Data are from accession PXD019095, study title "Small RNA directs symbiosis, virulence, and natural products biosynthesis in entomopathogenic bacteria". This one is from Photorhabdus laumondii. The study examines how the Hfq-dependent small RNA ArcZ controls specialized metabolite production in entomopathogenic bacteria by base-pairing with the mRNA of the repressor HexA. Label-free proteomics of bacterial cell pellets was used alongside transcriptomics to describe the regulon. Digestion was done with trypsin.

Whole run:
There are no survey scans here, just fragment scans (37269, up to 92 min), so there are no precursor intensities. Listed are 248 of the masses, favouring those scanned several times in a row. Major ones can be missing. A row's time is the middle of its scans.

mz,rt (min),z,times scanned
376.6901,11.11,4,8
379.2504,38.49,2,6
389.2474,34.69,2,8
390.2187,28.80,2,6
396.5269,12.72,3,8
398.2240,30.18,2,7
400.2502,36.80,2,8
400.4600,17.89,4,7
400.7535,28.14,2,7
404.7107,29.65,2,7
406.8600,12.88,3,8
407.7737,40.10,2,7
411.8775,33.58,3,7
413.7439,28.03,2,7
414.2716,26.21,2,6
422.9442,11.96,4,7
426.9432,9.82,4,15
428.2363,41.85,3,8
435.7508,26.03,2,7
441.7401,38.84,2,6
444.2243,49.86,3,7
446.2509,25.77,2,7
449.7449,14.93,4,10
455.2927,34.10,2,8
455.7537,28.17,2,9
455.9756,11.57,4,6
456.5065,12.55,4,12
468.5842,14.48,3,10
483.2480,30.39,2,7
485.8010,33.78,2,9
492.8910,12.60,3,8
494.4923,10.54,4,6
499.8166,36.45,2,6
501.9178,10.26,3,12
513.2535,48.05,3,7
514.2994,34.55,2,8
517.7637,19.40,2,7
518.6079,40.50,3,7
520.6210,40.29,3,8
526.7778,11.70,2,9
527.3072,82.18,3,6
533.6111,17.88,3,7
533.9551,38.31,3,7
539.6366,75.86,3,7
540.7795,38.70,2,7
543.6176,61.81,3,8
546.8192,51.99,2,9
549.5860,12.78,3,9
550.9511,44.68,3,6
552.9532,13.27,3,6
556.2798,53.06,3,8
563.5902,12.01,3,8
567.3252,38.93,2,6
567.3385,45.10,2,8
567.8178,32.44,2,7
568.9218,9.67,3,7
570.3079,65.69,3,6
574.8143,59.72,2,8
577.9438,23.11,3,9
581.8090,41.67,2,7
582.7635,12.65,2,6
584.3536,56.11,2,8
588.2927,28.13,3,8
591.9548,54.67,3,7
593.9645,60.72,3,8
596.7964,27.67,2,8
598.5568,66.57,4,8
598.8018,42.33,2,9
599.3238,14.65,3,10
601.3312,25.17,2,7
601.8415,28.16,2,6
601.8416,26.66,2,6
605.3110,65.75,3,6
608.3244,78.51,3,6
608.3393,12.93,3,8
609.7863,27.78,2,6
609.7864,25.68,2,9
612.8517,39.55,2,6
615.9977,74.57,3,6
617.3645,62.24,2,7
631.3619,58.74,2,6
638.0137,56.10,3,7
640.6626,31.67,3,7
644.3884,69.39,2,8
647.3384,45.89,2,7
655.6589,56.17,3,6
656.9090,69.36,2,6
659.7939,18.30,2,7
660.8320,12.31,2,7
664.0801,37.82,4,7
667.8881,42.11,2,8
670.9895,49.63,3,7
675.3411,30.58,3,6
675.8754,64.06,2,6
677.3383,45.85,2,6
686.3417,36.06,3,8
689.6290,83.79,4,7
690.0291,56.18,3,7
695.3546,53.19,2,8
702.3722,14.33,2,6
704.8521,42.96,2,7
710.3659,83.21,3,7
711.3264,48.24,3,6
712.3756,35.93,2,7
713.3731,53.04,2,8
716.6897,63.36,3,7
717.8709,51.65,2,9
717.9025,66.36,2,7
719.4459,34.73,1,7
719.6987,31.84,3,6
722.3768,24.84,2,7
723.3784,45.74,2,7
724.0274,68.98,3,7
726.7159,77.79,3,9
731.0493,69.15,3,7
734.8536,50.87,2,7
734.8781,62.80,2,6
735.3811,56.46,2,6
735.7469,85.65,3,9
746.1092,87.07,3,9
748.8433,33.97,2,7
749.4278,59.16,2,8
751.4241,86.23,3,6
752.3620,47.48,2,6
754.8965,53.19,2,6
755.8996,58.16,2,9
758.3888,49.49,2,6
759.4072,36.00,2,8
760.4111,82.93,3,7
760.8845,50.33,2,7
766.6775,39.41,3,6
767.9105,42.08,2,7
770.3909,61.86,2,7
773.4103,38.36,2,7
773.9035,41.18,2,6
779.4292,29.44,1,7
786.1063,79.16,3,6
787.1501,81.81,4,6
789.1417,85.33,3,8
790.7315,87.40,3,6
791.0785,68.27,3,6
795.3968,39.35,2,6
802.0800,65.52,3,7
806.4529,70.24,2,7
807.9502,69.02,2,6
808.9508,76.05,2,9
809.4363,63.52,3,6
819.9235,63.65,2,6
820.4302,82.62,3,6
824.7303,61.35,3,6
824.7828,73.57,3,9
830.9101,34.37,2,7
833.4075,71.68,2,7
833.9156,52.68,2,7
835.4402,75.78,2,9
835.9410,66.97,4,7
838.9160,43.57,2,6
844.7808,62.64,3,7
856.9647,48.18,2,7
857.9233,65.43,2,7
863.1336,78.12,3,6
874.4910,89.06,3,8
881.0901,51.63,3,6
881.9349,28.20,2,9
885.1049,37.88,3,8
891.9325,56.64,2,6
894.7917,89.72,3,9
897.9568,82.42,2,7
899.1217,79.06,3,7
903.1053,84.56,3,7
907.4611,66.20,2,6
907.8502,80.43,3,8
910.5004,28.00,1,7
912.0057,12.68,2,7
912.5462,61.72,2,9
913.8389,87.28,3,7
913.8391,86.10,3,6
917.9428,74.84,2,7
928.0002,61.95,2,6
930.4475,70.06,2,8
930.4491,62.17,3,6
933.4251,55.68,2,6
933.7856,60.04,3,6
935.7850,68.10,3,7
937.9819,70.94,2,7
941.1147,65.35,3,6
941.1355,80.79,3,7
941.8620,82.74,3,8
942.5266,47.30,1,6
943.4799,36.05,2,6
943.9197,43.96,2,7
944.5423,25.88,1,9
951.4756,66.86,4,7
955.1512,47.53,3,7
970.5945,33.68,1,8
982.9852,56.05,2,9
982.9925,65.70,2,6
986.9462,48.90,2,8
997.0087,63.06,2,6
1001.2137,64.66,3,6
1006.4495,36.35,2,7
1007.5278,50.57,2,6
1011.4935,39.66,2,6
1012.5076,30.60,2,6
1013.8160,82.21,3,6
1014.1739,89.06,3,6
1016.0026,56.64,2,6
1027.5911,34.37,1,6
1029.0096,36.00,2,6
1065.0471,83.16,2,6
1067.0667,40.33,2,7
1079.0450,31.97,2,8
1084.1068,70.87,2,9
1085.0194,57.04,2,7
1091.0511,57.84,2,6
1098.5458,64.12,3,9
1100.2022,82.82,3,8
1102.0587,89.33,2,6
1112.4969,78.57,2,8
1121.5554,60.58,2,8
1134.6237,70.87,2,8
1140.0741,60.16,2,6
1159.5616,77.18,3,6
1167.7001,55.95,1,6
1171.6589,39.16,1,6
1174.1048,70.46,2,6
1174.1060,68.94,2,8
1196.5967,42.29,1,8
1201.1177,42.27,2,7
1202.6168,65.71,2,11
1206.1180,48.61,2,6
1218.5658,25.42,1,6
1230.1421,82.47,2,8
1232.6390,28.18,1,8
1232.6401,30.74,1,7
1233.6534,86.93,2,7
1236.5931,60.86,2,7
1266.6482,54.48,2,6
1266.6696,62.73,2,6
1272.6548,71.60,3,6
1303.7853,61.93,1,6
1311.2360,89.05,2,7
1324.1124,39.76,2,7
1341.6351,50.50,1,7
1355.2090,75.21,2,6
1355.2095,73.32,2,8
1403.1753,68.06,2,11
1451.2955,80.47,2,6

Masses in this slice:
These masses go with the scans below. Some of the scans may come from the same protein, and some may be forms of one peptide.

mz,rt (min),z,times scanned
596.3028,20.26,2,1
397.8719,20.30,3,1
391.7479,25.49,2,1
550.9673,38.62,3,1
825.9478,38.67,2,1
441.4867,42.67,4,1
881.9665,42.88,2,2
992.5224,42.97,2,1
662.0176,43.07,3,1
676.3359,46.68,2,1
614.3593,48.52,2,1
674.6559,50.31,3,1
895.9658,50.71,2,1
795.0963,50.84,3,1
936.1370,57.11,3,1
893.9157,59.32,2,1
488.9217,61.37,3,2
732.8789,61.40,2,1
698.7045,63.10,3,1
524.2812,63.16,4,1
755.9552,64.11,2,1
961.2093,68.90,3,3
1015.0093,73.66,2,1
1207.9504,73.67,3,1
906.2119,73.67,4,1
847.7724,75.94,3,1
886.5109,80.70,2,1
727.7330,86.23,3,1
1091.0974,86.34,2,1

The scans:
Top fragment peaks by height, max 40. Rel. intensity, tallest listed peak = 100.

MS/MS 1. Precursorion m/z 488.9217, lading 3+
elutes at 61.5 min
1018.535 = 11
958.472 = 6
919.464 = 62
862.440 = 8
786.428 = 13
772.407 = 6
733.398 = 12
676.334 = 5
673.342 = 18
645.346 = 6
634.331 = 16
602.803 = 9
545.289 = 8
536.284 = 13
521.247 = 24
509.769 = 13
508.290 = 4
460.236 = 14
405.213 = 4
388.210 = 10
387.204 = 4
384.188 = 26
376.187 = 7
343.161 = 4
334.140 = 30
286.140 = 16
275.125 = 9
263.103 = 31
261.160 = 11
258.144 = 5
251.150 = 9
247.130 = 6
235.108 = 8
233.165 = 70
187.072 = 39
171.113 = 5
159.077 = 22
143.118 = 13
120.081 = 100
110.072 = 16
Interpretation: LFDAVGEVLHHID (99%)
Source protein: Aminotransferase class III-fold pyridoxal phosphate-dependent enzyme (GPY51_20275, A0A6L9JP25)
Assignments:
- H immonium, 110.072
- F immonium, 120.081
- AV-CO internal, 143.118
- DA-CO internal, 159.077
- AV internal, 171.113
- DA internal, 187.072
- a2, 233.165
- FD-CO internal, 235.108
- y2, 247.130
- LH internal, 251.150
- b2, 261.160
- FD internal, 263.103
- HH internal, 275.125
- DAV internal, 286.140
- FDA internal, 334.140
- DAVG internal, 343.161
- b3, 376.187
- y3, 384.188
- LHH internal, 388.210
- y8++, 460.236
- y9++, 509.769
- y4, 521.247
- y10-H2O++, 536.284
- y10++, 545.289
- y11++, 602.803
- y5, 634.331
- y12++, 676.334
- y6, 733.398
- y7, 862.440
- y8, 919.464
- y9, 1018.535

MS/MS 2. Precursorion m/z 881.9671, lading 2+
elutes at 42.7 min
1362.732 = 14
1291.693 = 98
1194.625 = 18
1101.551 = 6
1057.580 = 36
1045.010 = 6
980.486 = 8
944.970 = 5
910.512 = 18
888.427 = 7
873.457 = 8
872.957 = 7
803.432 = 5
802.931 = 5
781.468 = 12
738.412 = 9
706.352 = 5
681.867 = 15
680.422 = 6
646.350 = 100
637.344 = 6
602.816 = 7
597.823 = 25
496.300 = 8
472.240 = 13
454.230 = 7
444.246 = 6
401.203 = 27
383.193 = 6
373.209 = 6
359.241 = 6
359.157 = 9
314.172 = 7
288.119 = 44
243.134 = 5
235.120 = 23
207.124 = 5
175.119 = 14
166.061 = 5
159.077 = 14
Interpretation: SAELAPHFETALHALR (99%)
Source protein: Aminotransferase class III-fold pyridoxal phosphate-dependent enzyme (GPY51_20275, A0A6L9JP25)
Assignments:
- b2, 159.077
- y1, 175.119
- PH-CO internal, 207.124
- PH internal, 235.120
- EL internal, 243.134
- b3, 288.119
- AEL internal, 314.172
- y3, 359.241
- a4, 373.209
- b4-H2O, 383.193
- b4, 401.203
- a5, 444.246
- b5-H2O, 454.230
- b5, 472.240
- y4, 496.300
- y10++, 597.823
- y11-H2O++, 637.344
- y11++, 646.350
- y6, 680.422
- y12++, 681.867
- b7, 706.352
- y13++, 738.412
- y7, 781.468
- y14++, 802.931
- y14++ iso1, 803.432
- parent-H2O++, 872.957
- parent-NH3++, 873.457
- y8, 910.512
- y9, 1057.580
- y11, 1291.693
- y12, 1362.732

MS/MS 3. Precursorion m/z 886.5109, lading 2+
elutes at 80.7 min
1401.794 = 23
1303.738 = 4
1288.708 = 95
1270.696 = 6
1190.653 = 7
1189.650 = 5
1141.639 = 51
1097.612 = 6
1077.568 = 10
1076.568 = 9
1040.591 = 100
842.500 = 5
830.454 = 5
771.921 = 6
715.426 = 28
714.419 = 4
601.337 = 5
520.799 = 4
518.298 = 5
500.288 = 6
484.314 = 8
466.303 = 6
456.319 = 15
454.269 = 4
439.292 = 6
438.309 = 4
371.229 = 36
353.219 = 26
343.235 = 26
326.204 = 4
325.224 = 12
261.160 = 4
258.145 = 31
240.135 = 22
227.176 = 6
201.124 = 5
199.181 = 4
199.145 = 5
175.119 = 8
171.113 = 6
Interpretation: LGSLIFTPLDWQLLR (99%)
Source protein: Universal stress protein E (uspE, P60005)
Assignments:
- b2, 171.113
- y1, 175.119
- LI-CO internal, 199.181
- SL internal, 201.124
- LI internal, 227.176
- b3-H2O, 240.135
- b3, 258.145
- IF internal, 261.160
- a4, 343.235
- b4-H2O, 353.219
- b4, 371.229
- a5, 456.319
- b5-H2O, 466.303
- b5, 484.314
- y8++, 520.799
- b7-H2O, 714.419
- y5, 715.426
- y6, 830.454
- y8, 1040.591
- y9, 1141.639
- y10-H2O, 1270.696
- y10, 1288.708
- y11, 1401.794

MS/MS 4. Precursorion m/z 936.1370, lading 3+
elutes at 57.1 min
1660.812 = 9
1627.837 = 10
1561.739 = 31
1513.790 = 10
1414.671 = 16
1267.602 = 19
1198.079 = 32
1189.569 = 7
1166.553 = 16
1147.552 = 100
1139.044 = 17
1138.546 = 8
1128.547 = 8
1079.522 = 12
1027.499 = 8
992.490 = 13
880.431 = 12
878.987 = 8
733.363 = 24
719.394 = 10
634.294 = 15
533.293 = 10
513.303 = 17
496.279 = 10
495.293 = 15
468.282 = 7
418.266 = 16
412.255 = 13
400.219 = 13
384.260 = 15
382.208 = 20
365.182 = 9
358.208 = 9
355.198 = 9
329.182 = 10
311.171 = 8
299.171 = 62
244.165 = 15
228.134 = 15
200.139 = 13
Interpretation: IANLTPGDLNHVFFTSSGSESVDTAVK (99%)
Source protein: Aminotransferase class III-fold pyridoxal phosphate-dependent enzyme (GPY51_20275, A0A6L9JP25)
Assignments:
- NL-CO internal, 200.139
- NL internal, 228.134
- b3, 299.171
- NLT-H2O internal, 311.171
- NLT internal, 329.182
- a4, 384.260
- ANLT internal, 400.219
- b4, 412.255
- y4, 418.266
- b5-H2O, 495.293
- b5-NH3, 496.279
- b5, 513.303
- y5, 533.293
- PGDLNH internal, 634.294
- y7, 719.394
- y10, 992.490
- y11, 1079.522
- y22-H2O++, 1138.546
- y22-NH3++, 1139.044
- y22++, 1147.552
- y12, 1166.553
- y23-NH3++, 1189.569
- y23++, 1198.079
- y13, 1267.602
- y14, 1414.671
- y15, 1561.739
- y16, 1660.812

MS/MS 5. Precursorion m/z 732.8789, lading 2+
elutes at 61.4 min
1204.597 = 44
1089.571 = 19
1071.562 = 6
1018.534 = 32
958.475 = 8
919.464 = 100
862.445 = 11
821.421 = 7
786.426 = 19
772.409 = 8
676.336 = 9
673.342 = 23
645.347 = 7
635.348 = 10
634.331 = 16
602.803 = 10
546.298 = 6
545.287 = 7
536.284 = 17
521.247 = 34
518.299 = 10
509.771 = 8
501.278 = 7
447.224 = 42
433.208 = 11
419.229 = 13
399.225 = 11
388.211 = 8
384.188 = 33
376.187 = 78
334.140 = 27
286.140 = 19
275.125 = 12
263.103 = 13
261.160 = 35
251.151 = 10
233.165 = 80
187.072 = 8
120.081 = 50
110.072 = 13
The same neutral mass as scan 1, at another charge and at about the same time. Recurring here: that scan's y5, y7, y8, y9, y9++, y10++, y11++ and y12++.
Interpretation: LFDAVGEVLHHID (99%)
Source protein: Aminotransferase class III-fold pyridoxal phosphate-dependent enzyme (GPY51_20275, A0A6L9JP25)
Assignments:
- H immonium, 110.072
- F immonium, 120.081
- DA internal, 187.072
- a2, 233.165
- LH internal, 251.151
- b2, 261.160
- FD internal, 263.103
- HH internal, 275.125
- DAV internal, 286.140
- FDA internal, 334.140
- b3, 376.187
- y3, 384.188
- LHH internal, 388.211
- GEVL internal, 399.225
- a4, 419.229
- FDAV internal, 433.208
- b4, 447.224
- y9++, 509.771
- a5, 518.299
- y4, 521.247
- y10-H2O++, 536.284
- y10++, 545.287
- b5, 546.298
- y11++, 602.803
- y5, 634.331
- y12++, 676.336
- y7, 862.445
- y8, 919.464
- y9, 1018.534
- y10-H2O, 1071.562
- y10, 1089.571
- y11, 1204.597

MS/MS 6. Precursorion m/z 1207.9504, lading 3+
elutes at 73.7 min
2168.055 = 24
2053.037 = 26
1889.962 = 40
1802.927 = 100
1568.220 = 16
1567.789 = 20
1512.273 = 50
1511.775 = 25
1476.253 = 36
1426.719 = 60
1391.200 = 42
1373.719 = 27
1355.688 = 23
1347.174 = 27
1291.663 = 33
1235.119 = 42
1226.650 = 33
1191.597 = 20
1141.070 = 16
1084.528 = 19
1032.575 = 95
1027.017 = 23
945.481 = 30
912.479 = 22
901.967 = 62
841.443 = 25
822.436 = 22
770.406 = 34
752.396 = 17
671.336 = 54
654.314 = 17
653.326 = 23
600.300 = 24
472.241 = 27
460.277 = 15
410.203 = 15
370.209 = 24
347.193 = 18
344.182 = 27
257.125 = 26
Interpretation: TEIQQAVAAQLSTLDYSPGFQFGHPLSFQLAEK (99%)
Source protein: Aminotransferase class III-fold pyridoxal phosphate-dependent enzyme (GPY51_20275, A0A6L9JP25)
Assignments:
- QQ internal, 257.125
- b3, 344.182
- y3, 347.193
- IQQ internal, 370.209
- y4, 460.277
- b4, 472.241
- b5, 600.300
- b6-H2O, 653.326
- b6-NH3, 654.314
- b6, 671.336
- b7-H2O, 752.396
- b7, 770.406
- y7, 822.436
- b8, 841.443
- y16++, 901.967
- b9, 912.479
- y17++, 945.481
- y18++, 1027.017
- y9, 1032.575
- y19++, 1084.528
- y20++, 1141.070
- y21++, 1191.597
- y11, 1226.650
- y22++, 1235.119
- y23++, 1291.663
- y24-NH3++, 1347.174
- y24++, 1355.688
- y12, 1373.719
- y25++, 1391.200
- y26++, 1426.719
- y27++, 1476.253
- y28++, 1511.775
- y28++ iso1, 1512.273
- y16, 1802.927
- y17, 1889.962
- y18, 2053.037
- y19, 2168.055

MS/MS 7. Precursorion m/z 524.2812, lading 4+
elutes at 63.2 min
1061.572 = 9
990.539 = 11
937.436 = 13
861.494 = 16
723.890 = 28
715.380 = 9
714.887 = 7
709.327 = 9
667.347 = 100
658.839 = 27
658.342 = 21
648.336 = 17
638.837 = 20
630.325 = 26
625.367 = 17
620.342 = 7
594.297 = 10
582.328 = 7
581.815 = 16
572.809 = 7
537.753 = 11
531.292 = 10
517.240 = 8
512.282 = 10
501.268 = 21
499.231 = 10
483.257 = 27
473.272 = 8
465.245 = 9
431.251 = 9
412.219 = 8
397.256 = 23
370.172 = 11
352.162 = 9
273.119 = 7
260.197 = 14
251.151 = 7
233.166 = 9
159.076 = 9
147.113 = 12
Interpretation: TGLSAAFLGNTAEHVIDHLK (99%)
Source protein: Universal stress protein E (uspE, P60005)
Assignments:
- y1, 147.113
- b2, 159.076
- HL internal, 251.151
- y2, 260.197
- GNT internal, 273.119
- y3, 397.256
- b5-H2O, 412.219
- y7++, 431.251
- HVID internal, 465.245
- a6, 473.272
- b6-H2O, 483.257
- b6, 501.268
- y4, 512.282
- y9++, 531.292
- y10-H2O++, 572.809
- y10++, 581.815
- a7, 620.342
- y5, 625.367
- b7-H2O, 630.325
- y11++, 638.837
- b7, 648.336
- y12-H2O++, 658.342
- y12-NH3++, 658.839
- y12++, 667.347
- y13-H2O++, 714.887
- y13-NH3++, 715.380
- y13++, 723.890
- y7, 861.494
- y8, 990.539
- y9, 1061.572

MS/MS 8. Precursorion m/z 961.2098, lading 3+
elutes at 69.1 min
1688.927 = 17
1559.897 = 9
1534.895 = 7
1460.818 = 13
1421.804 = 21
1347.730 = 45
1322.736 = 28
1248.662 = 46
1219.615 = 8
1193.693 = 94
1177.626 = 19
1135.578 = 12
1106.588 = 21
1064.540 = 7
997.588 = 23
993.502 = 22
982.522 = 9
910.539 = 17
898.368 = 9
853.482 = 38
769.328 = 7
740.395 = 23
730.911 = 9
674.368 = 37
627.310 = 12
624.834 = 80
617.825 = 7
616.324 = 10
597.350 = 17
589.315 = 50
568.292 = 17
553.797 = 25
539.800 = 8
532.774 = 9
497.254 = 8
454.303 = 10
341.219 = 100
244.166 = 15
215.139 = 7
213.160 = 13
Interpretation: LIELHDASNIAAVIVEPVSGSAGAIIPPK (99%)
Source protein: Aminotransferase class III-fold pyridoxal phosphate-dependent enzyme (GPY51_20275, A0A6L9JP25)
Assignments:
- VI internal, 213.160
- y2, 244.166
- y3, 341.219
- y4, 454.303
- b9++, 497.254
- b10++, 553.797
- b11++, 589.315
- y13++, 597.350
- b12-NH3++, 616.324
- b12++, 624.834
- b13++, 674.368
- b14++, 730.911
- y10, 910.539
- b9, 993.502
- b10, 1106.588
- b11, 1177.626
- y13, 1193.693
- b12, 1248.662
- y14, 1322.736
- b13, 1347.730
- y15, 1421.804
- b14, 1460.818
- y16, 1534.895
- b15, 1559.897
- b16, 1688.927

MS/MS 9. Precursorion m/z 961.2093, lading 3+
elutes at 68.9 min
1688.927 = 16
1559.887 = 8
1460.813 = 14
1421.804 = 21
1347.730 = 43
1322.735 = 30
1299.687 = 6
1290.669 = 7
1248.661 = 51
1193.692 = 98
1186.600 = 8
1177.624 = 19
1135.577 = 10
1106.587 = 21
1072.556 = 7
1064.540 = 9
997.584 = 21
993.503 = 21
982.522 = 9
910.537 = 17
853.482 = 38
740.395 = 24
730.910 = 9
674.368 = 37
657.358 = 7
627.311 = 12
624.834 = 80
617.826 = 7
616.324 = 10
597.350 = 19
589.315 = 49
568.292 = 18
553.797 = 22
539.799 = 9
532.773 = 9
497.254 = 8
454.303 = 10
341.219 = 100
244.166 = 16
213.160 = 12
The same precursor as scan 8 and at about the same time. Recurring here: scan 8's y2, y3, y4, y10, y13, y13++, y14 and y15.
Interpretation: LIELHDASNIAAVIVEPVSGSAGAIIPPK (99%)
Source protein: Aminotransferase class III-fold pyridoxal phosphate-dependent enzyme (GPY51_20275, A0A6L9JP25)
Assignments:
- VI internal, 213.160
- y2, 244.166
- y3, 341.219
- y4, 454.303
- b9++, 497.254
- b10++, 553.797
- b11++, 589.315
- y13++, 597.350
- b12-NH3++, 616.324
- b12++, 624.834
- b13++, 674.368
- b14++, 730.910
- y10, 910.537
- b9, 993.503
- b10, 1106.587
- b11, 1177.624
- y13, 1193.692
- b12, 1248.661
- y14, 1322.735
- b13, 1347.730
- y15, 1421.804
- b14, 1460.813
- b15, 1559.887
- b16, 1688.927

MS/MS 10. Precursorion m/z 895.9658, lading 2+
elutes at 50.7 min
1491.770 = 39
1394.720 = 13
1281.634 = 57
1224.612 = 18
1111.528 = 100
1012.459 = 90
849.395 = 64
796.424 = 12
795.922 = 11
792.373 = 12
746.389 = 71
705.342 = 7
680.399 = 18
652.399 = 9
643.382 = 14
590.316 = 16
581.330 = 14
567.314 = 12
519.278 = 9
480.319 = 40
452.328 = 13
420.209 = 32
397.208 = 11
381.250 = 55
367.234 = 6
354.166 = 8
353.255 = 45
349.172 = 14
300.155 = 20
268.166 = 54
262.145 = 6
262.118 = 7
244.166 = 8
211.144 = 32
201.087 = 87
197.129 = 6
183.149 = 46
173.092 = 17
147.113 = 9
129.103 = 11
Interpretation: AEVPLGIVYGSDAVASDK (99%)
Source protein: Molybdate ABC transporter substrate-binding protein (modA, A0A6L9JIM4)
Assignments:
- y1-H2O, 129.103
- y1, 147.113
- a2, 173.092
- PL-CO internal, 183.149
- VP internal, 197.129
- b2, 201.087
- PL internal, 211.144
- PLG internal, 268.166
- b3, 300.155
- y3, 349.172
- VPLG internal, 367.234
- PLGI internal, 381.250
- b4, 397.208
- y4, 420.209
- PLGIV internal, 480.319
- y5, 519.278
- b6, 567.314
- y6, 590.316
- PLGIVY internal, 643.382
- a7, 652.399
- b7, 680.399
- y7, 705.342
- y15++, 746.389
- y8, 792.373
- y16++, 795.922
- y16++ iso1, 796.424
- y9, 849.395
- y10, 1012.459
- y11, 1111.528
- y12, 1224.612
- y13, 1281.634
- y14, 1394.720
- y15, 1491.770

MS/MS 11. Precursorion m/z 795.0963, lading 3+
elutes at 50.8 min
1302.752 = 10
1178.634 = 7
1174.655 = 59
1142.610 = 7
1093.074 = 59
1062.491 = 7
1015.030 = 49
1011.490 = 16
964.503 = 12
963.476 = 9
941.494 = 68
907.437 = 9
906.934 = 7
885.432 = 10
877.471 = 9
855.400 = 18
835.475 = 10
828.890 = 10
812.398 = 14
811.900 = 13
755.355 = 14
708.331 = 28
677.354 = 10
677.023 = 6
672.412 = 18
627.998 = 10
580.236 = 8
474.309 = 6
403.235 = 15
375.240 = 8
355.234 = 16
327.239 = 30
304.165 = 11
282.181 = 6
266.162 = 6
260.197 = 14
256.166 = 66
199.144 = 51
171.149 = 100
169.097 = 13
Interpretation: VVGVFPEESHKPIEYPMAIIK (99%)
Source protein: Molybdate ABC transporter substrate-binding protein (modA, A0A6L9JIM4)
Assignments:
- a2, 171.149
- b2, 199.144
- b3, 256.166
- y2, 260.197
- HK internal, 266.162
- GVF internal, 304.165
- a4, 327.239
- b4, 355.234
- VGVF internal, 403.235
- PEESH internal, 580.236
- y6, 672.412
- PEESHK internal, 708.331
- y7, 835.475
- y16++, 941.494
- y17++, 1015.030
- y19++, 1093.074
- y20++, 1142.610
- y10, 1174.655
- y11, 1302.752

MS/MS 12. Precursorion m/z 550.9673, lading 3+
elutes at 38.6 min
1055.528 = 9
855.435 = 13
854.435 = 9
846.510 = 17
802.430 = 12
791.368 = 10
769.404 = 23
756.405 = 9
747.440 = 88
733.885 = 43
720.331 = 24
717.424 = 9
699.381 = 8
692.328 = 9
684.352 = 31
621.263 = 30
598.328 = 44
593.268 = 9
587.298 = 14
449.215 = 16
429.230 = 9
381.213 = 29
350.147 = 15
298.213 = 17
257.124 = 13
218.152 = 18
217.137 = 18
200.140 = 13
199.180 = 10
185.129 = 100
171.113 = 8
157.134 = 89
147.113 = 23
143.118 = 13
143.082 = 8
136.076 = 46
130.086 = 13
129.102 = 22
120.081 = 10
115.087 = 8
Interpretation: LAVGDPDHVPVGIYAK (99%)
Source protein: Molybdate ABC transporter substrate-binding protein (modA, A0A6L9JIM4)
Assignments:
- y1-H2O, 129.102
- y1-NH3, 130.086
- Y immonium, 136.076
- AV-CO internal, 143.118
- y1, 147.113
- a2, 157.134
- AV internal, 171.113
- b2, 185.129
- y2-H2O, 200.140
- y2, 218.152
- PDH internal, 350.147
- y3, 381.213
- PDHV internal, 449.215
- y11++, 598.328
- y13++, 684.352
- y14++, 733.885
- y7, 747.440
- y15++, 769.404
- y8, 846.510

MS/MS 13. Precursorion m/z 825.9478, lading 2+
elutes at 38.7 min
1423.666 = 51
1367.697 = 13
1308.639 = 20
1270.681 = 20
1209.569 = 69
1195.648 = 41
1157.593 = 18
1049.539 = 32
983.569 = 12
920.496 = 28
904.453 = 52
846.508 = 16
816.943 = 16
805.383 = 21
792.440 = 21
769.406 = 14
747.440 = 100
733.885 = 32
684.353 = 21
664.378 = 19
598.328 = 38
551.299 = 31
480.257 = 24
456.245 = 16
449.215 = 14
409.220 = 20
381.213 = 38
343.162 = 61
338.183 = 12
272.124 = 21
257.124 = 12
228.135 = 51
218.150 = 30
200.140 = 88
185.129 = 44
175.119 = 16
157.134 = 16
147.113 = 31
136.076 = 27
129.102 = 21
The same neutral mass as scan 12, at another charge and at about the same time. Shared peaks include scan 12's y2, y3, y7, y8, y11++, y13++, y14++ and y15++.
Interpretation: LAVGDPDHVPVGIYAK (99%)
Source protein: Molybdate ABC transporter substrate-binding protein (modA, A0A6L9JIM4)
Assignments:
- y1-H2O, 129.102
- Y immonium, 136.076
- y1, 147.113
- a2, 157.134
- b2, 185.129
- y2-H2O, 200.140
- y2, 218.150
- AVG internal, 228.135
- VGD internal, 272.124
- AVGD internal, 343.162
- y3, 381.213
- PDHV internal, 449.215
- b5, 456.245
- y11++, 598.328
- y13++, 684.353
- y14++, 733.885
- y7, 747.440
- y15++, 769.406
- b8, 805.383
- parent-H2O++, 816.943
- y8, 846.508
- b9, 904.453
- y9, 983.569
- b12, 1157.593
- y11, 1195.648
- b13, 1270.681
- y13, 1367.697

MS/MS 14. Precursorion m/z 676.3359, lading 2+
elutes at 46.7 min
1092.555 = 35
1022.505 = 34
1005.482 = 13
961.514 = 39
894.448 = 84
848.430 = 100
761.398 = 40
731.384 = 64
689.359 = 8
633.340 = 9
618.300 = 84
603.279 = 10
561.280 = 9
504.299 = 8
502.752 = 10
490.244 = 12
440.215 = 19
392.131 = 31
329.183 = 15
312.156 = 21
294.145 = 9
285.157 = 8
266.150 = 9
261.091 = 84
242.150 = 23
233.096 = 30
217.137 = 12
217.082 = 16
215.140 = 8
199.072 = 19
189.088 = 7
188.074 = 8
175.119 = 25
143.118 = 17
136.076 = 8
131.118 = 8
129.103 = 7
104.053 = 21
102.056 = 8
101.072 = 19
Interpretation: ESLQYLGAWER (99%)
Source protein: Molybdate ABC transporter substrate-binding protein (modA, A0A6L9JIM4)
Assignments:
- Q immonium, 101.072
- a1, 102.056
- Y immonium, 136.076
- y1, 175.119
- a2, 189.088
- b2-H2O, 199.072
- b2, 217.082
- LQ internal, 242.150
- b3-H2O, 312.156
- SLQ internal, 329.183
- b4-H2O, 440.215
- y3, 490.244
- y8-H2O++, 502.752
- y4, 561.280
- b5-H2O, 603.279
- y5, 618.300
- y6, 731.384
- y7, 894.448
- y8-NH3, 1005.482
- y8, 1022.505
Another precursor seems to contribute: MEMLSGAEMVVR (2+, m/z 676.82): b2 261.091, b3 392.131, y4 504.299, y5 633.340, y7 761.398, y8 848.430, y9 961.514, y10 1092.555

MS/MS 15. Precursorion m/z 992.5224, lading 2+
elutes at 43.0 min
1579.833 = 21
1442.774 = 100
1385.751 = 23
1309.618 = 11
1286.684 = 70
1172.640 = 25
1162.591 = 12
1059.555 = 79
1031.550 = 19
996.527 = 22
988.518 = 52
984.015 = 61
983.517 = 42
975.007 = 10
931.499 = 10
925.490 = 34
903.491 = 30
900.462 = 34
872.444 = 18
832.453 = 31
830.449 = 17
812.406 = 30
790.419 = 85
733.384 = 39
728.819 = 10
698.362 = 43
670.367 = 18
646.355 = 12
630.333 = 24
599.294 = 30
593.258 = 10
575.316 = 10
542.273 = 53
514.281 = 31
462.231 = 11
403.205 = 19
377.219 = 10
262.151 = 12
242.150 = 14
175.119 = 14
Interpretation: ALGYHGVNIAGTSLGGIGGNR (99%)
Source protein: Aminotransferase class III-fold pyridoxal phosphate-dependent enzyme (GPY51_20275, A0A6L9JP25)
Assignments:
- y1, 175.119
- b3, 242.150
- y4, 403.205
- a5, 514.281
- b5, 542.273
- b6, 599.294
- y7, 630.333
- a7, 670.367
- b7, 698.362
- y17++, 790.419
- b8, 812.406
- y9, 830.449
- y19++, 900.462
- b9, 925.490
- y10, 931.499
- parent-H2O++, 983.517
- parent-NH3++, 984.015
- y11, 988.518
- b10, 996.527
- y12, 1059.555
- y13, 1172.640
- y14, 1286.684
- y15, 1385.751
- y16, 1442.774
- y17, 1579.833

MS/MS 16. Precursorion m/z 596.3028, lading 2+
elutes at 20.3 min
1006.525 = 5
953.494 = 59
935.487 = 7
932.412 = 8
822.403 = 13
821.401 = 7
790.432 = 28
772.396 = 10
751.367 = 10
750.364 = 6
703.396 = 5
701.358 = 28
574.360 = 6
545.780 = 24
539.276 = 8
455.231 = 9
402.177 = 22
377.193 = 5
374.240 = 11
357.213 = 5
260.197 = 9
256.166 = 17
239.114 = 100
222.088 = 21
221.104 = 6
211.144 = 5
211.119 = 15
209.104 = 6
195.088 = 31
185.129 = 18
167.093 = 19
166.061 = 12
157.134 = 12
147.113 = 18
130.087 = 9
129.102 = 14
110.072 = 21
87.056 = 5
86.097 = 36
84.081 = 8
Interpretation: THYSESLNLK (99%)
Source protein: Aminotransferase class III-fold pyridoxal phosphate-dependent enzyme (GPY51_20275, A0A6L9JP25)
Assignments:
- K-NH3 immonium, 84.081
- L/I immonium, 86.097
- N immonium, 87.056
- H immonium, 110.072
- y1-H2O, 129.102
- y1-NH3, 130.087
- y1, 147.113
- a2, 211.119
- b2-H2O, 221.104
- b2, 239.114
- y2, 260.197
- y3-NH3, 357.213
- y3, 374.240
- b3, 402.177
- y9++, 545.780
- y5, 574.360
- y6, 703.396
- y7, 790.432
- b8, 932.412
- y8-H2O, 935.487
- y8, 953.494

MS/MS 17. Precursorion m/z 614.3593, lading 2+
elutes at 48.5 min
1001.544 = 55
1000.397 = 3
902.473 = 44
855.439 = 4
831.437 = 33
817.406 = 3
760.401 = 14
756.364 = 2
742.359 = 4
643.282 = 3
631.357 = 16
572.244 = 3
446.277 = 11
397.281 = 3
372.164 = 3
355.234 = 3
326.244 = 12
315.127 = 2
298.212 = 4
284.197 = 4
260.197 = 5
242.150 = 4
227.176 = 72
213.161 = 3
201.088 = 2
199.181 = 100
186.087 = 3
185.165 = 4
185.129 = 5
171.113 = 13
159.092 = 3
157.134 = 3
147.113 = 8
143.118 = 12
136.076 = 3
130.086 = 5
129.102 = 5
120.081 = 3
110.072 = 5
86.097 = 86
Interpretation: LIVAAEGQWLK (99%)
Source protein: Aminotransferase class III-fold pyridoxal phosphate-dependent enzyme (GPY51_20275, A0A6L9JP25)
Assignments:
- L/I immonium, 86.097
- y1-H2O, 129.102
- y1-NH3, 130.086
- VA-CO internal, 143.118
- y1, 147.113
- W immonium, 159.092
- VA internal, 171.113
- IV-CO internal, 185.165
- GQ internal, 186.087
- a2, 199.181
- AE internal, 201.088
- IV internal, 213.161
- b2, 227.176
- VAA internal, 242.150
- y2, 260.197
- IVA internal, 284.197
- EGQ internal, 315.127
- b3, 326.244
- IVAA internal, 355.234
- GQW internal, 372.164
- b4, 397.281
- y3, 446.277
- y5, 631.357
- y6, 760.401
- y7, 831.437
- y8, 902.473
- y9, 1001.544

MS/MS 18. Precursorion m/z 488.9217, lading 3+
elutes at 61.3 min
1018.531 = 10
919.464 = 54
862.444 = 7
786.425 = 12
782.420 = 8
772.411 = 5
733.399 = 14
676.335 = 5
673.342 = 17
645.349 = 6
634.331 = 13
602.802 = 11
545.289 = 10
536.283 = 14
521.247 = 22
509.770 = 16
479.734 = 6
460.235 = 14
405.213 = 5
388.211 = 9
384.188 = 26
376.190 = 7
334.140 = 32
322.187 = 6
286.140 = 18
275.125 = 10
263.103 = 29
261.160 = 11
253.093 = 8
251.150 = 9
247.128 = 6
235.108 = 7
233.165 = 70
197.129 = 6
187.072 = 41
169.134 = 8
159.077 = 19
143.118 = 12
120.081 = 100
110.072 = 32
The same precursor as scan 1 and at about the same time. The peaks in common include scan 1's y7, y8, y8++, y9, y9++, y10++, y11++ and y12++.
Interpretation: LFDAVGEVLHHID (99%)
Source protein: Aminotransferase class III-fold pyridoxal phosphate-dependent enzyme (GPY51_20275, A0A6L9JP25)
Assignments:
- H immonium, 110.072
- F immonium, 120.081
- DA-CO internal, 159.077
- DA internal, 187.072
- a2, 233.165
- FD-CO internal, 235.108
- y2, 247.128
- LH internal, 251.150
- b2, 261.160
- FD internal, 263.103
- HH internal, 275.125
- DAV internal, 286.140
- FDA internal, 334.140
- b3, 376.190
- y3, 384.188
- LHH internal, 388.211
- y8++, 460.235
- y9++, 509.770
- y4, 521.247
- y10-H2O++, 536.283
- y10++, 545.289
- y11++, 602.802
- y5, 634.331
- y12++, 676.335
- y6, 733.399
- y7, 862.444
- y8, 919.464
- y9, 1018.531

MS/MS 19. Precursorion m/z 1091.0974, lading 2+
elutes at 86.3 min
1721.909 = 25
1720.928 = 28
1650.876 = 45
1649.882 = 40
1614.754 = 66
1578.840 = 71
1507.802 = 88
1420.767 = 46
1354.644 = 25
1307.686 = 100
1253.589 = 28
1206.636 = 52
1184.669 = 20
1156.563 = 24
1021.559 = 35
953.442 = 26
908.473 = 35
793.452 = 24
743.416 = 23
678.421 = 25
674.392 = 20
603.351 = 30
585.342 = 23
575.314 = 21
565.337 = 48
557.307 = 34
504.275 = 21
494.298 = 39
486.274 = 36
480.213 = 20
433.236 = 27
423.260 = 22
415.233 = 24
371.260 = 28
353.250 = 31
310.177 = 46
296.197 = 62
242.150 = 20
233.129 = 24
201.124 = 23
Interpretation: VTLFAAASLTNALDDIAALYK (99%)
Source protein: Molybdate ABC transporter substrate-binding protein (modA, A0A6L9JIM4)
Assignments:
- b2, 201.124
- b3-H2O, 296.197
- y2, 310.177
- y3, 423.260
- y4, 494.298
- y5, 565.337
- b6-H2O, 585.342
- b6, 603.351
- b7, 674.392
- y6, 678.421
- b8-H2O, 743.416
- y7, 793.452
- y8, 908.473
- y9, 1021.559
- y11, 1206.636
- y12, 1307.686
- y13, 1420.767
- y14, 1507.802
- y15, 1578.840
- y16, 1649.882
- y16 iso1, 1650.876
- y17, 1720.928
- y17 iso1, 1721.909

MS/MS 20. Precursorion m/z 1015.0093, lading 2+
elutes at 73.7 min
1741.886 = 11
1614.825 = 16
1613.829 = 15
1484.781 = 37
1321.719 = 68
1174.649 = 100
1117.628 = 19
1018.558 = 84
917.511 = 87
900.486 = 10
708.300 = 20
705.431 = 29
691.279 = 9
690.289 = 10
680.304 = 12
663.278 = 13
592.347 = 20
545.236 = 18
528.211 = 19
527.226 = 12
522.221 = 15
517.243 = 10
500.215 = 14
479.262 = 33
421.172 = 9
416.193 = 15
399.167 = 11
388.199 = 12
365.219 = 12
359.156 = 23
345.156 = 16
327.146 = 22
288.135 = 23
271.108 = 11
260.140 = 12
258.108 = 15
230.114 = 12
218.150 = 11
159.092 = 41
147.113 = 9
Interpretation: WTGAEYFGVTPDLLNFAK (99%)
Source protein: Aminotransferase class III-fold pyridoxal phosphate-dependent enzyme (GPY51_20275, A0A6L9JP25)
Assignments:
- y1, 147.113
- W immonium, 159.092
- y2, 218.150
- TGA internal, 230.114
- GAE internal, 258.108
- a2, 260.140
- b2, 288.135
- b3-H2O, 327.146
- b3, 345.156
- TGAE internal, 359.156
- y3, 365.219
- a4, 388.199
- b4, 416.193
- GAEY internal, 421.172
- y4, 479.262
- a5, 517.243
- b5-H2O, 527.226
- b5, 545.236
- y5, 592.347
- a6, 680.304
- b6-H2O, 690.289
- y6, 705.431
- b6, 708.300
- y8-NH3, 900.486
- y8, 917.511
- y9, 1018.558
- y10, 1117.628
- y11, 1174.649
- y12, 1321.719
- y13, 1484.781
- y14, 1613.829
- y14 iso1, 1614.825
- y16, 1741.886

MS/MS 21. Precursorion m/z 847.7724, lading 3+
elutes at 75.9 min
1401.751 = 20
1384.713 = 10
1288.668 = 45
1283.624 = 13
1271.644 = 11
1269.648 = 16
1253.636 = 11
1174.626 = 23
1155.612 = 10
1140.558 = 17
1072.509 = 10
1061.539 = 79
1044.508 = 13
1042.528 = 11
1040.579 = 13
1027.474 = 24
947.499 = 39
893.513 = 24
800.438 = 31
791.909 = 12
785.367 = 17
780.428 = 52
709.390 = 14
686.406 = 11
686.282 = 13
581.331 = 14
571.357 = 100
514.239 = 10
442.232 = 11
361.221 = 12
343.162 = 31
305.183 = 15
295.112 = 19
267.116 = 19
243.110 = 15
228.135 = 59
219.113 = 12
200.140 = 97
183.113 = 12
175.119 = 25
Interpretation: NIDVDEVNQLLNINFNDPLSVR (99%)
Source protein: Tyrosine recombinase XerC (xerC, Q7MYN7)
Assignments:
- y1, 175.119
- a2, 200.140
- b2, 228.135
- NQ internal, 243.110
- b3, 343.162
- y3, 361.221
- b4, 442.232
- y5, 571.357
- b7, 785.367
- y8, 947.499
- b9, 1027.474
- y9-NH3, 1044.508
- y9, 1061.539
- b10, 1140.558
- y10, 1174.626
- b11, 1253.636
- y11-NH3, 1271.644
- y11, 1288.668
- y12-NH3, 1384.713
- y12, 1401.751

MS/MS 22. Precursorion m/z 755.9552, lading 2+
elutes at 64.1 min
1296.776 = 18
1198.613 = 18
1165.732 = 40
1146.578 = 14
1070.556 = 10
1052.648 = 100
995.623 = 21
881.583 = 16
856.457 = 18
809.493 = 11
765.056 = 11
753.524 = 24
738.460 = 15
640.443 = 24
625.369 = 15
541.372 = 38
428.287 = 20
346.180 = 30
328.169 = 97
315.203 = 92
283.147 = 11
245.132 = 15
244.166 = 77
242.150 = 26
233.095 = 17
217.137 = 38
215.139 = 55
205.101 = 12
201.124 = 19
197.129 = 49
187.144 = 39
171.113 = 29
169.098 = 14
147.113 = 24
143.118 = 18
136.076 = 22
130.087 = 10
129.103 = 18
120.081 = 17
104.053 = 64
Interpretation: LTMLGNQLVLIAPK (99%)
Source protein: Molybdate ABC transporter substrate-binding protein (modA, A0A6L9JIM4)
Assignments:
- M immonium, 104.053
- y1-H2O, 129.103
- y1-NH3, 130.087
- LG-CO internal, 143.118
- y1, 147.113
- AP internal, 169.098
- LG internal, 171.113
- a2, 187.144
- b2-H2O, 197.129
- TM-CO internal, 205.101
- b2, 215.139
- ML-CO internal, 217.137
- TM internal, 233.095
- QL internal, 242.150
- y2, 244.166
- ML internal, 245.132
- y3, 315.203
- b3-H2O, 328.169
- b3, 346.180
- y4, 428.287
- y5, 541.372
- y6, 640.443
- y7, 753.524
- y8, 881.583
- y9, 995.623
- y10, 1052.648
- y11, 1165.732
- y12, 1296.776

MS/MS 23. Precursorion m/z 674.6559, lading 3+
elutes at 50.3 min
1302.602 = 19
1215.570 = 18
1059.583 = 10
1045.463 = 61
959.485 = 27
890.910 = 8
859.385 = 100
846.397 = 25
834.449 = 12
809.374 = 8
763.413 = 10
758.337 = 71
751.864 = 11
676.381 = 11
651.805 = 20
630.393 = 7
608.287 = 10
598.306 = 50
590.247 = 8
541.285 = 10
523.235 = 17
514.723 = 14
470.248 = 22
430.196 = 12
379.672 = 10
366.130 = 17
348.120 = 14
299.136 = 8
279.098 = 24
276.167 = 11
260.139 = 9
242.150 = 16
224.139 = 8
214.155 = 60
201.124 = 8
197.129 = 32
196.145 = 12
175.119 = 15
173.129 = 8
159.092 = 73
Interpretation: QIYDSLSGLWTC(+57.02)GAGHTR (99%)
Source protein: Aminotransferase class III-fold pyridoxal phosphate-dependent enzyme (GPY51_20275, A0A6L9JP25)
Assignments:
- W immonium, 159.092
- SL-CO internal, 173.129
- y1, 175.119
- SL internal, 201.124
- a2, 214.155
- b2-H2O, 224.139
- b2, 242.150
- y2, 276.167
- YD internal, 279.098
- YDS-H2O internal, 348.120
- YDS internal, 366.130
- y7++, 379.672
- y8++, 430.196
- y4, 470.248
- y9-NH3++, 514.723
- y9++, 523.235
- y5, 541.285
- b5-NH3, 590.247
- y6, 598.306
- y11++, 608.287
- y12++, 651.805
- y14++, 751.864
- y7, 758.337
- y15++, 809.374
- b8-H2O, 846.397
- y8, 859.385
- y16++, 890.910
- b9-H2O, 959.485
- y9, 1045.463
- y11, 1215.570
- y12, 1302.602

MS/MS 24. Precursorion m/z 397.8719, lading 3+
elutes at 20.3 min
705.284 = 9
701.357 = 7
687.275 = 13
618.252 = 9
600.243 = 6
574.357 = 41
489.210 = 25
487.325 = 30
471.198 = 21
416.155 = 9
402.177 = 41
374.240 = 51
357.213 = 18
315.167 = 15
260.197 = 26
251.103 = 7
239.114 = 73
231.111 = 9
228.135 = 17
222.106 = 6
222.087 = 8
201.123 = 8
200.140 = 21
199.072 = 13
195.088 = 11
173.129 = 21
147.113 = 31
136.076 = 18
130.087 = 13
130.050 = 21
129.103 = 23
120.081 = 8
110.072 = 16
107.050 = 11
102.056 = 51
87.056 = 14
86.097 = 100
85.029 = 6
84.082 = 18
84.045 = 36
The same neutral mass as scan 16, at another charge and at about the same time. Recurring here: that scan's b2, b3, y1, y2, y3 and y5.
Interpretation: THYSESLNLK (99%)
Source protein: Aminotransferase class III-fold pyridoxal phosphate-dependent enzyme (GPY51_20275, A0A6L9JP25)
Assignments:
- E-H2O immonium, 84.045
- K-NH3 immonium, 84.082
- L/I immonium, 86.097
- N immonium, 87.056
- E immonium, 102.056
- H immonium, 110.072
- y1-H2O, 129.103
- y1-NH3, 130.087
- Y immonium, 136.076
- y1, 147.113
- SL-CO internal, 173.129
- LN-CO internal, 200.140
- SL internal, 201.123
- LN internal, 228.135
- b2, 239.114
- YS internal, 251.103
- y2, 260.197
- SLN internal, 315.167
- y3-NH3, 357.213
- y3, 374.240
- b3, 402.177
- b4-H2O, 471.198
- y4, 487.325
- b4, 489.210
- y5, 574.357
- b5-H2O, 600.243
- b5, 618.252
- b6-H2O, 687.275
- b6, 705.284

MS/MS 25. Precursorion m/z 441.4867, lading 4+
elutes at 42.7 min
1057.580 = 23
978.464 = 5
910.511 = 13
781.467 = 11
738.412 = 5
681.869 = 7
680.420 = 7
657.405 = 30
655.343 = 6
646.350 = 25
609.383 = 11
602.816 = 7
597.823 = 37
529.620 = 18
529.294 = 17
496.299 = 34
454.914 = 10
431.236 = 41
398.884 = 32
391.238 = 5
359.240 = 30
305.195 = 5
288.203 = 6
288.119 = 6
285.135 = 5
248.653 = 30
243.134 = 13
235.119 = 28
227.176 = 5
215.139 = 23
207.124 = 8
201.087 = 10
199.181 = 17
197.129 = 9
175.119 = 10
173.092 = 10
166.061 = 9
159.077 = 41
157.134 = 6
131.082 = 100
Same neutral mass as scan 2, in a different charge state and at about the same time. The peaks in common include that scan's y6, y7, y8, y9, y10++, y11++, y12++ and y13++.
Interpretation: SAELAPHFETALHALR (99%)
Source protein: Aminotransferase class III-fold pyridoxal phosphate-dependent enzyme (GPY51_20275, A0A6L9JP25)
Assignments:
- a2, 131.082
- b2, 159.077
- TA internal, 173.092
- y1, 175.119
- AE internal, 201.087
- PH-CO internal, 207.124
- EL-CO internal, 215.139
- PH internal, 235.119
- EL internal, 243.134
- y4++, 248.653
- HF internal, 285.135
- b3, 288.119
- y2, 288.203
- y5++, 305.195
- y3, 359.240
- y7++, 391.238
- y10+++, 398.884
- y11+++, 431.236
- y12+++, 454.914
- y4, 496.299
- y9++, 529.294
- y10++, 597.823
- y5, 609.383
- y11++, 646.350
- y6, 680.420
- y12++, 681.869
- y13++, 738.412
- y7, 781.467
- y8, 910.511
- y9, 1057.580

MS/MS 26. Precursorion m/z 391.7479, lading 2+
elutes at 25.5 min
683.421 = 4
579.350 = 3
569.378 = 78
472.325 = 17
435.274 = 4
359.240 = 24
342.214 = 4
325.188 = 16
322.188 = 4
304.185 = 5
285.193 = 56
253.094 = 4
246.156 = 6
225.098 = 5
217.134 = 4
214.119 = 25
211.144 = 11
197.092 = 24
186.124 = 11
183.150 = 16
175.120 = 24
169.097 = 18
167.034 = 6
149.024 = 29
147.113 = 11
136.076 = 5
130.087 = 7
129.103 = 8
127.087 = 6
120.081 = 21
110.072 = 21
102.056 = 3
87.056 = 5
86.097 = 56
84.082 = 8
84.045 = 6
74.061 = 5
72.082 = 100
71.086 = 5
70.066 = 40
Interpretation: VNPLLAR (99%)
Source protein: Molybdate ABC transporter substrate-binding protein (modA, A0A6L9JIM4)
Assignments:
- P immonium, 70.066
- V immonium, 72.082
- L/I immonium, 86.097
- N immonium, 87.056
- y1, 175.120
- PL-CO internal, 183.150
- a2, 186.124
- b2-NH3, 197.092
- PL internal, 211.144
- b2, 214.119
- y2, 246.156
- y5++, 285.193
- NPL internal, 325.188
- y6++, 342.214
- y3, 359.240
- y4, 472.325
- y5, 569.378
- y6, 683.421

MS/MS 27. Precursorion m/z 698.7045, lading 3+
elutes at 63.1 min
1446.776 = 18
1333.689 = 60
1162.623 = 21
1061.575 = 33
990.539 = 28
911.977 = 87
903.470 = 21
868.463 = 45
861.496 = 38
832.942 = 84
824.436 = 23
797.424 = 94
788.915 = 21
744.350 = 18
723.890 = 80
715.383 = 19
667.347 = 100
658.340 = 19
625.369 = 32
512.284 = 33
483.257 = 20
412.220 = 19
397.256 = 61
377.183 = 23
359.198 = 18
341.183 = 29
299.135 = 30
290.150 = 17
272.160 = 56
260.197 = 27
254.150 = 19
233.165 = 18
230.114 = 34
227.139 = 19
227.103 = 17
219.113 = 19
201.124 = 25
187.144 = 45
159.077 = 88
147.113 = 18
The same neutral mass as scan 7, in a different charge state and at about the same time. Recurring here: scan 7's y3, y4, y5, y7, y8, y9, y12++ and y13++.
Interpretation: TGLSAAFLGNTAEHVIDHLK (99%)
Source protein: Universal stress protein E (uspE, P60005)
Assignments:
- y1, 147.113
- b2, 159.077
- LS internal, 201.124
- AF internal, 219.113
- SAA internal, 230.114
- b3-H2O, 254.150
- y2, 260.197
- b3, 272.160
- AAF internal, 290.150
- b4-H2O, 341.183
- SAAF internal, 377.183
- y3, 397.256
- b5-H2O, 412.220
- b6-H2O, 483.257
- y4, 512.284
- y5, 625.369
- y12-H2O++, 658.340
- y12++, 667.347
- y13-NH3++, 715.383
- y13++, 723.890
- y14-NH3++, 788.915
- y14++, 797.424
- y15-NH3++, 824.436
- y15++, 832.942
- y7, 861.496
- y16++, 868.463
- y17-NH3++, 903.470
- y17++, 911.977
- y8, 990.539
- y9, 1061.575
- y10, 1162.623
- y12, 1333.689
- y13, 1446.776

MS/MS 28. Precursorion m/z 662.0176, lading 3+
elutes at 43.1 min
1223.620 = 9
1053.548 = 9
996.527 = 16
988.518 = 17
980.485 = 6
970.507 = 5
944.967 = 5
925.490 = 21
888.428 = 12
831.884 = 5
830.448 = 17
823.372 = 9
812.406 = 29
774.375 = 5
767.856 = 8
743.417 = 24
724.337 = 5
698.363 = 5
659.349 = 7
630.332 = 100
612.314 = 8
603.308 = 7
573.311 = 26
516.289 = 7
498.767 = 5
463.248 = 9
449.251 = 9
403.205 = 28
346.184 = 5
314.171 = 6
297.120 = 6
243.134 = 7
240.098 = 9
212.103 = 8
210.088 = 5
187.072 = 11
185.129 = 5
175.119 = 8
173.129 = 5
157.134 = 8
The same neutral mass as scan 15, in a different charge state and at about the same time. Recurring here: that scan's b8, b9, b10, y1, y4, y7, y9 and y11.
Interpretation: ALGYHGVNIAGTSLGGIGGNR (99%)
Source protein: Aminotransferase class III-fold pyridoxal phosphate-dependent enzyme (GPY51_20275, A0A6L9JP25)
Assignments:
- a2, 157.134
- y1, 175.119
- b2, 185.129
- y3, 346.184
- y4, 403.205
- b9++, 463.248
- b10++, 498.767
- y5, 516.289
- y6, 573.311
- b13-H2O++, 612.314
- y7, 630.332
- b7, 698.363
- y8, 743.417
- b8, 812.406
- y9, 830.448
- b9, 925.490
- y11-H2O, 970.507
- y11, 988.518
- b10, 996.527
- b11, 1053.548
- b13-H2O, 1223.620

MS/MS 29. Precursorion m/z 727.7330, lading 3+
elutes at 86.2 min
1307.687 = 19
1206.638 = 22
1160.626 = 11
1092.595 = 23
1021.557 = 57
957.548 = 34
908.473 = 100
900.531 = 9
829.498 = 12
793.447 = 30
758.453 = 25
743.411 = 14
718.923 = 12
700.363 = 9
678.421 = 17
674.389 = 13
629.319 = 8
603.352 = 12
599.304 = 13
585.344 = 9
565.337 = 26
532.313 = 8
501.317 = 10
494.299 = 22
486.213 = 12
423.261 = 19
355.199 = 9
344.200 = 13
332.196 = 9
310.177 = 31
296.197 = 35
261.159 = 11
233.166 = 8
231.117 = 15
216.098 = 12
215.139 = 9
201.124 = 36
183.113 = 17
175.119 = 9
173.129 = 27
The same neutral mass as scan 19, in a different charge state and at about the same time. Recurring here: scan 19's y4, y5, y6, y7, y8, y9, y11 and y12.
Interpretation: VTLFAAASLTNALDDIAALYK (99%)
Source protein: Molybdate ABC transporter substrate-binding protein (modA, A0A6L9JIM4)
Assignments:
- a2, 173.129
- b2-H2O, 183.113
- b2, 201.124
- TL internal, 215.139
- TN internal, 216.098
- LF-CO internal, 233.166
- LF internal, 261.159
- b3-H2O, 296.197
- y2, 310.177
- LFA internal, 332.196
- y3, 423.261
- y4, 494.299
- b5, 532.313
- y5, 565.337
- b6-H2O, 585.344
- b6, 603.352
- b7, 674.389
- y6, 678.421
- b8-H2O, 743.411
- y7, 793.447
- y8, 908.473
- b10-H2O, 957.548
- y9, 1021.557
- y10, 1092.595
- b12, 1160.626
- y11, 1206.638
- y12, 1307.687

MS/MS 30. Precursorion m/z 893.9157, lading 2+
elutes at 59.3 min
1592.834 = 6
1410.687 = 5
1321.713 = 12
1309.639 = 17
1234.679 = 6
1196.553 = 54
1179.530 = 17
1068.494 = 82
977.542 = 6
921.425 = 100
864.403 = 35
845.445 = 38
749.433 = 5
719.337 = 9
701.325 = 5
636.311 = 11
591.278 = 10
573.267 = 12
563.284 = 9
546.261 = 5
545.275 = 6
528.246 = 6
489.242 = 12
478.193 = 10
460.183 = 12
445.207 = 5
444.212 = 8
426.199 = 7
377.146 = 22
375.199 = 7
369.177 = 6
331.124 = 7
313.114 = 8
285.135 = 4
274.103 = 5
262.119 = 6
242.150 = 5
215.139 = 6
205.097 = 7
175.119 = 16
Interpretation: FGGDTLQFGPMFNAER (99%)
Source protein: Aminotransferase class III-fold pyridoxal phosphate-dependent enzyme (GPY51_20275, A0A6L9JP25)
Assignments:
- y1, 175.119
- b2, 205.097
- TL internal, 215.139
- LQ internal, 242.150
- b3, 262.119
- GDT internal, 274.103
- GGDT internal, 331.124
- y3, 375.199
- b4, 377.146
- b5-H2O, 460.183
- b5, 478.193
- y4, 489.242
- a6, 563.284
- b6-H2O, 573.267
- b6, 591.278
- y5, 636.311
- b7-H2O, 701.325
- b7, 719.337
- y7, 864.403
- y8, 921.425
- y9, 1068.494
- y10-NH3, 1179.530
- y10, 1196.553
- y11, 1309.639
- y12, 1410.687

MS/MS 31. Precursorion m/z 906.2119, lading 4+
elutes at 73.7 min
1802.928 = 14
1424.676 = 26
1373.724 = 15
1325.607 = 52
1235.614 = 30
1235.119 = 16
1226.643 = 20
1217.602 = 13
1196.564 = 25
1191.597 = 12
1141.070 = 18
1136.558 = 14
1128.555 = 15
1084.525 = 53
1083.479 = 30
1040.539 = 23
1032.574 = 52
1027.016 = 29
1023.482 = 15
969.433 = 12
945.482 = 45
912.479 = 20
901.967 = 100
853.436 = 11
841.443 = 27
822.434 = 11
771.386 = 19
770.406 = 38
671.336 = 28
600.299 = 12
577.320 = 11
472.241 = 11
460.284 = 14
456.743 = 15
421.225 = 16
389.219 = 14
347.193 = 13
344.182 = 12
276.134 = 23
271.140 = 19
The same neutral mass as scan 6, at another charge and at about the same time. Shared peaks include scan 6's y16, y16++, y17++, y18++, y19++, y20++, y21++ and y22++.
Interpretation: TEIQQAVAAQLSTLDYSPGFQFGHPLSFQLAEK (99%)
Source protein: Aminotransferase class III-fold pyridoxal phosphate-dependent enzyme (GPY51_20275, A0A6L9JP25)
Assignments:
- AAQ internal, 271.140
- b3, 344.182
- y3, 347.193
- b4, 472.241
- b5, 600.299
- b6, 671.336
- b7, 770.406
- y7, 822.434
- b8, 841.443
- y15++, 853.436
- y16++, 901.967
- b9, 912.479
- y17++, 945.482
- y18++, 1027.016
- y9, 1032.574
- b10, 1040.539
- y19++, 1084.525
- y20++, 1141.070
- y21++, 1191.597
- y22++, 1235.119
- y22++ iso1, 1235.614
- y12, 1373.724
- y16, 1802.928
Another precursor seems to contribute: FGALVELNC(+57.02)ETDFVAK (2+, m/z 906.95): b3 276.134, b4 389.219, y8 969.433, y9 1083.479, y10 1196.564, y11 1325.607, y12 1424.676

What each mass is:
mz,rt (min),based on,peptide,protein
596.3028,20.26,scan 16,THYSESLNLK,Aminotransferase class III-fold pyridoxal phosphate-dependent enzyme (A0A6L9JP25)
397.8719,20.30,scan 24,THYSESLNLK,Aminotransferase class III-fold pyridoxal phosphate-dependent enzyme (A0A6L9JP25)
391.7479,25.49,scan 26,VNPLLAR,modA
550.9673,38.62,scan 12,LAVGDPDHVPVGIYAK,modA
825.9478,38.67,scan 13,LAVGDPDHVPVGIYAK,modA
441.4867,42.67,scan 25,SAELAPHFETALHALR,Aminotransferase class III-fold pyridoxal phosphate-dependent enzyme (A0A6L9JP25)
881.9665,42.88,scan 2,SAELAPHFETALHALR,Aminotransferase class III-fold pyridoxal phosphate-dependent enzyme (A0A6L9JP25)
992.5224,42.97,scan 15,ALGYHGVNIAGTSLGGIGGNR,Aminotransferase class III-fold pyridoxal phosphate-dependent enzyme (A0A6L9JP25)
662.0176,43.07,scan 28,ALGYHGVNIAGTSLGGIGGNR,Aminotransferase class III-fold pyridoxal phosphate-dependent enzyme (A0A6L9JP25)
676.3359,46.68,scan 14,ESLQYLGAWER,modA
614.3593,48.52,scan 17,LIVAAEGQWLK,Aminotransferase class III-fold pyridoxal phosphate-dependent enzyme (A0A6L9JP25)
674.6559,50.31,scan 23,QIYDSLSGLWTC(+57.02)GAGHTR,Aminotransferase class III-fold pyridoxal phosphate-dependent enzyme (A0A6L9JP25)
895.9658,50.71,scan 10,AEVPLGIVYGSDAVASDK,modA
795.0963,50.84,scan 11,VVGVFPEESHKPIEYPMAIIK,modA
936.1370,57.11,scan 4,IANLTPGDLNHVFFTSSGSESVDTAVK,Aminotransferase class III-fold pyridoxal phosphate-dependent enzyme (A0A6L9JP25)
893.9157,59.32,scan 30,FGGDTLQFGPMFNAER,Aminotransferase class III-fold pyridoxal phosphate-dependent enzyme (A0A6L9JP25)
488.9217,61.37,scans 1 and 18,LFDAVGEVLHHID,Aminotransferase class III-fold pyridoxal phosphate-dependent enzyme (A0A6L9JP25)
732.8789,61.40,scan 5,LFDAVGEVLHHID,Aminotransferase class III-fold pyridoxal phosphate-dependent enzyme (A0A6L9JP25)
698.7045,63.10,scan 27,TGLSAAFLGNTAEHVIDHLK,uspE
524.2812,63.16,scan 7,TGLSAAFLGNTAEHVIDHLK,uspE
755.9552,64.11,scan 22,LTMLGNQLVLIAPK,modA
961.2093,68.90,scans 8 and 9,LIELHDASNIAAVIVEPVSGSAGAIIPPK,Aminotransferase class III-fold pyridoxal phosphate-dependent enzyme (A0A6L9JP25)
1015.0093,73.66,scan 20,WTGAEYFGVTPDLLNFAK,Aminotransferase class III-fold pyridoxal phosphate-dependent enzyme (A0A6L9JP25)
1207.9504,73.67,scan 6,TEIQQAVAAQLSTLDYSPGFQFGHPLSFQLAEK,Aminotransferase class III-fold pyridoxal phosphate-dependent enzyme (A0A6L9JP25)
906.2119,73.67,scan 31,TEIQQAVAAQLSTLDYSPGFQFGHPLSFQLAEK,Aminotransferase class III-fold pyridoxal phosphate-dependent enzyme (A0A6L9JP25)
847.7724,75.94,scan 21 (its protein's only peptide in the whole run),NIDVDEVNQLLNINFNDPLSVR,xerC (rests on one peptide)
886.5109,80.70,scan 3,LGSLIFTPLDWQLLR,uspE
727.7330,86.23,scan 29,VTLFAAASLTNALDDIAALYK,modA
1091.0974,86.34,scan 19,VTLFAAASLTNALDDIAALYK,modA

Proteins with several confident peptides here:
- Scans 1, 2, 4, 5, 6, 8, 9, 15, 16, 17, 18, 20, 23, 24, 25, 28, 30 and 31: 11 peptides of Aminotransferase class III-fold pyridoxal phosphate-dependent enzyme (GPY51_20275, A0A6L9JP25). These scans cover residues 4-13, 31-41, 47-124, 145-165, 206-234, 266-283, 349-364, 410-425 and 431-443 of its 443 residues.
- Scans 3, 7 and 27: 2 peptides of Universal stress protein E (uspE, P60005). These scans cover residues 122-136 and 275-294 of its 314 residues.
- Scans 10, 11, 12, 13, 14, 19, 22, 26 and 29: 7 peptides of Molybdate ABC transporter substrate-binding protein (modA, A0A6L9JIM4). These scans cover residues 28-48, 101-114, 138-171, 185-202 and 205-225 of its 256 residues.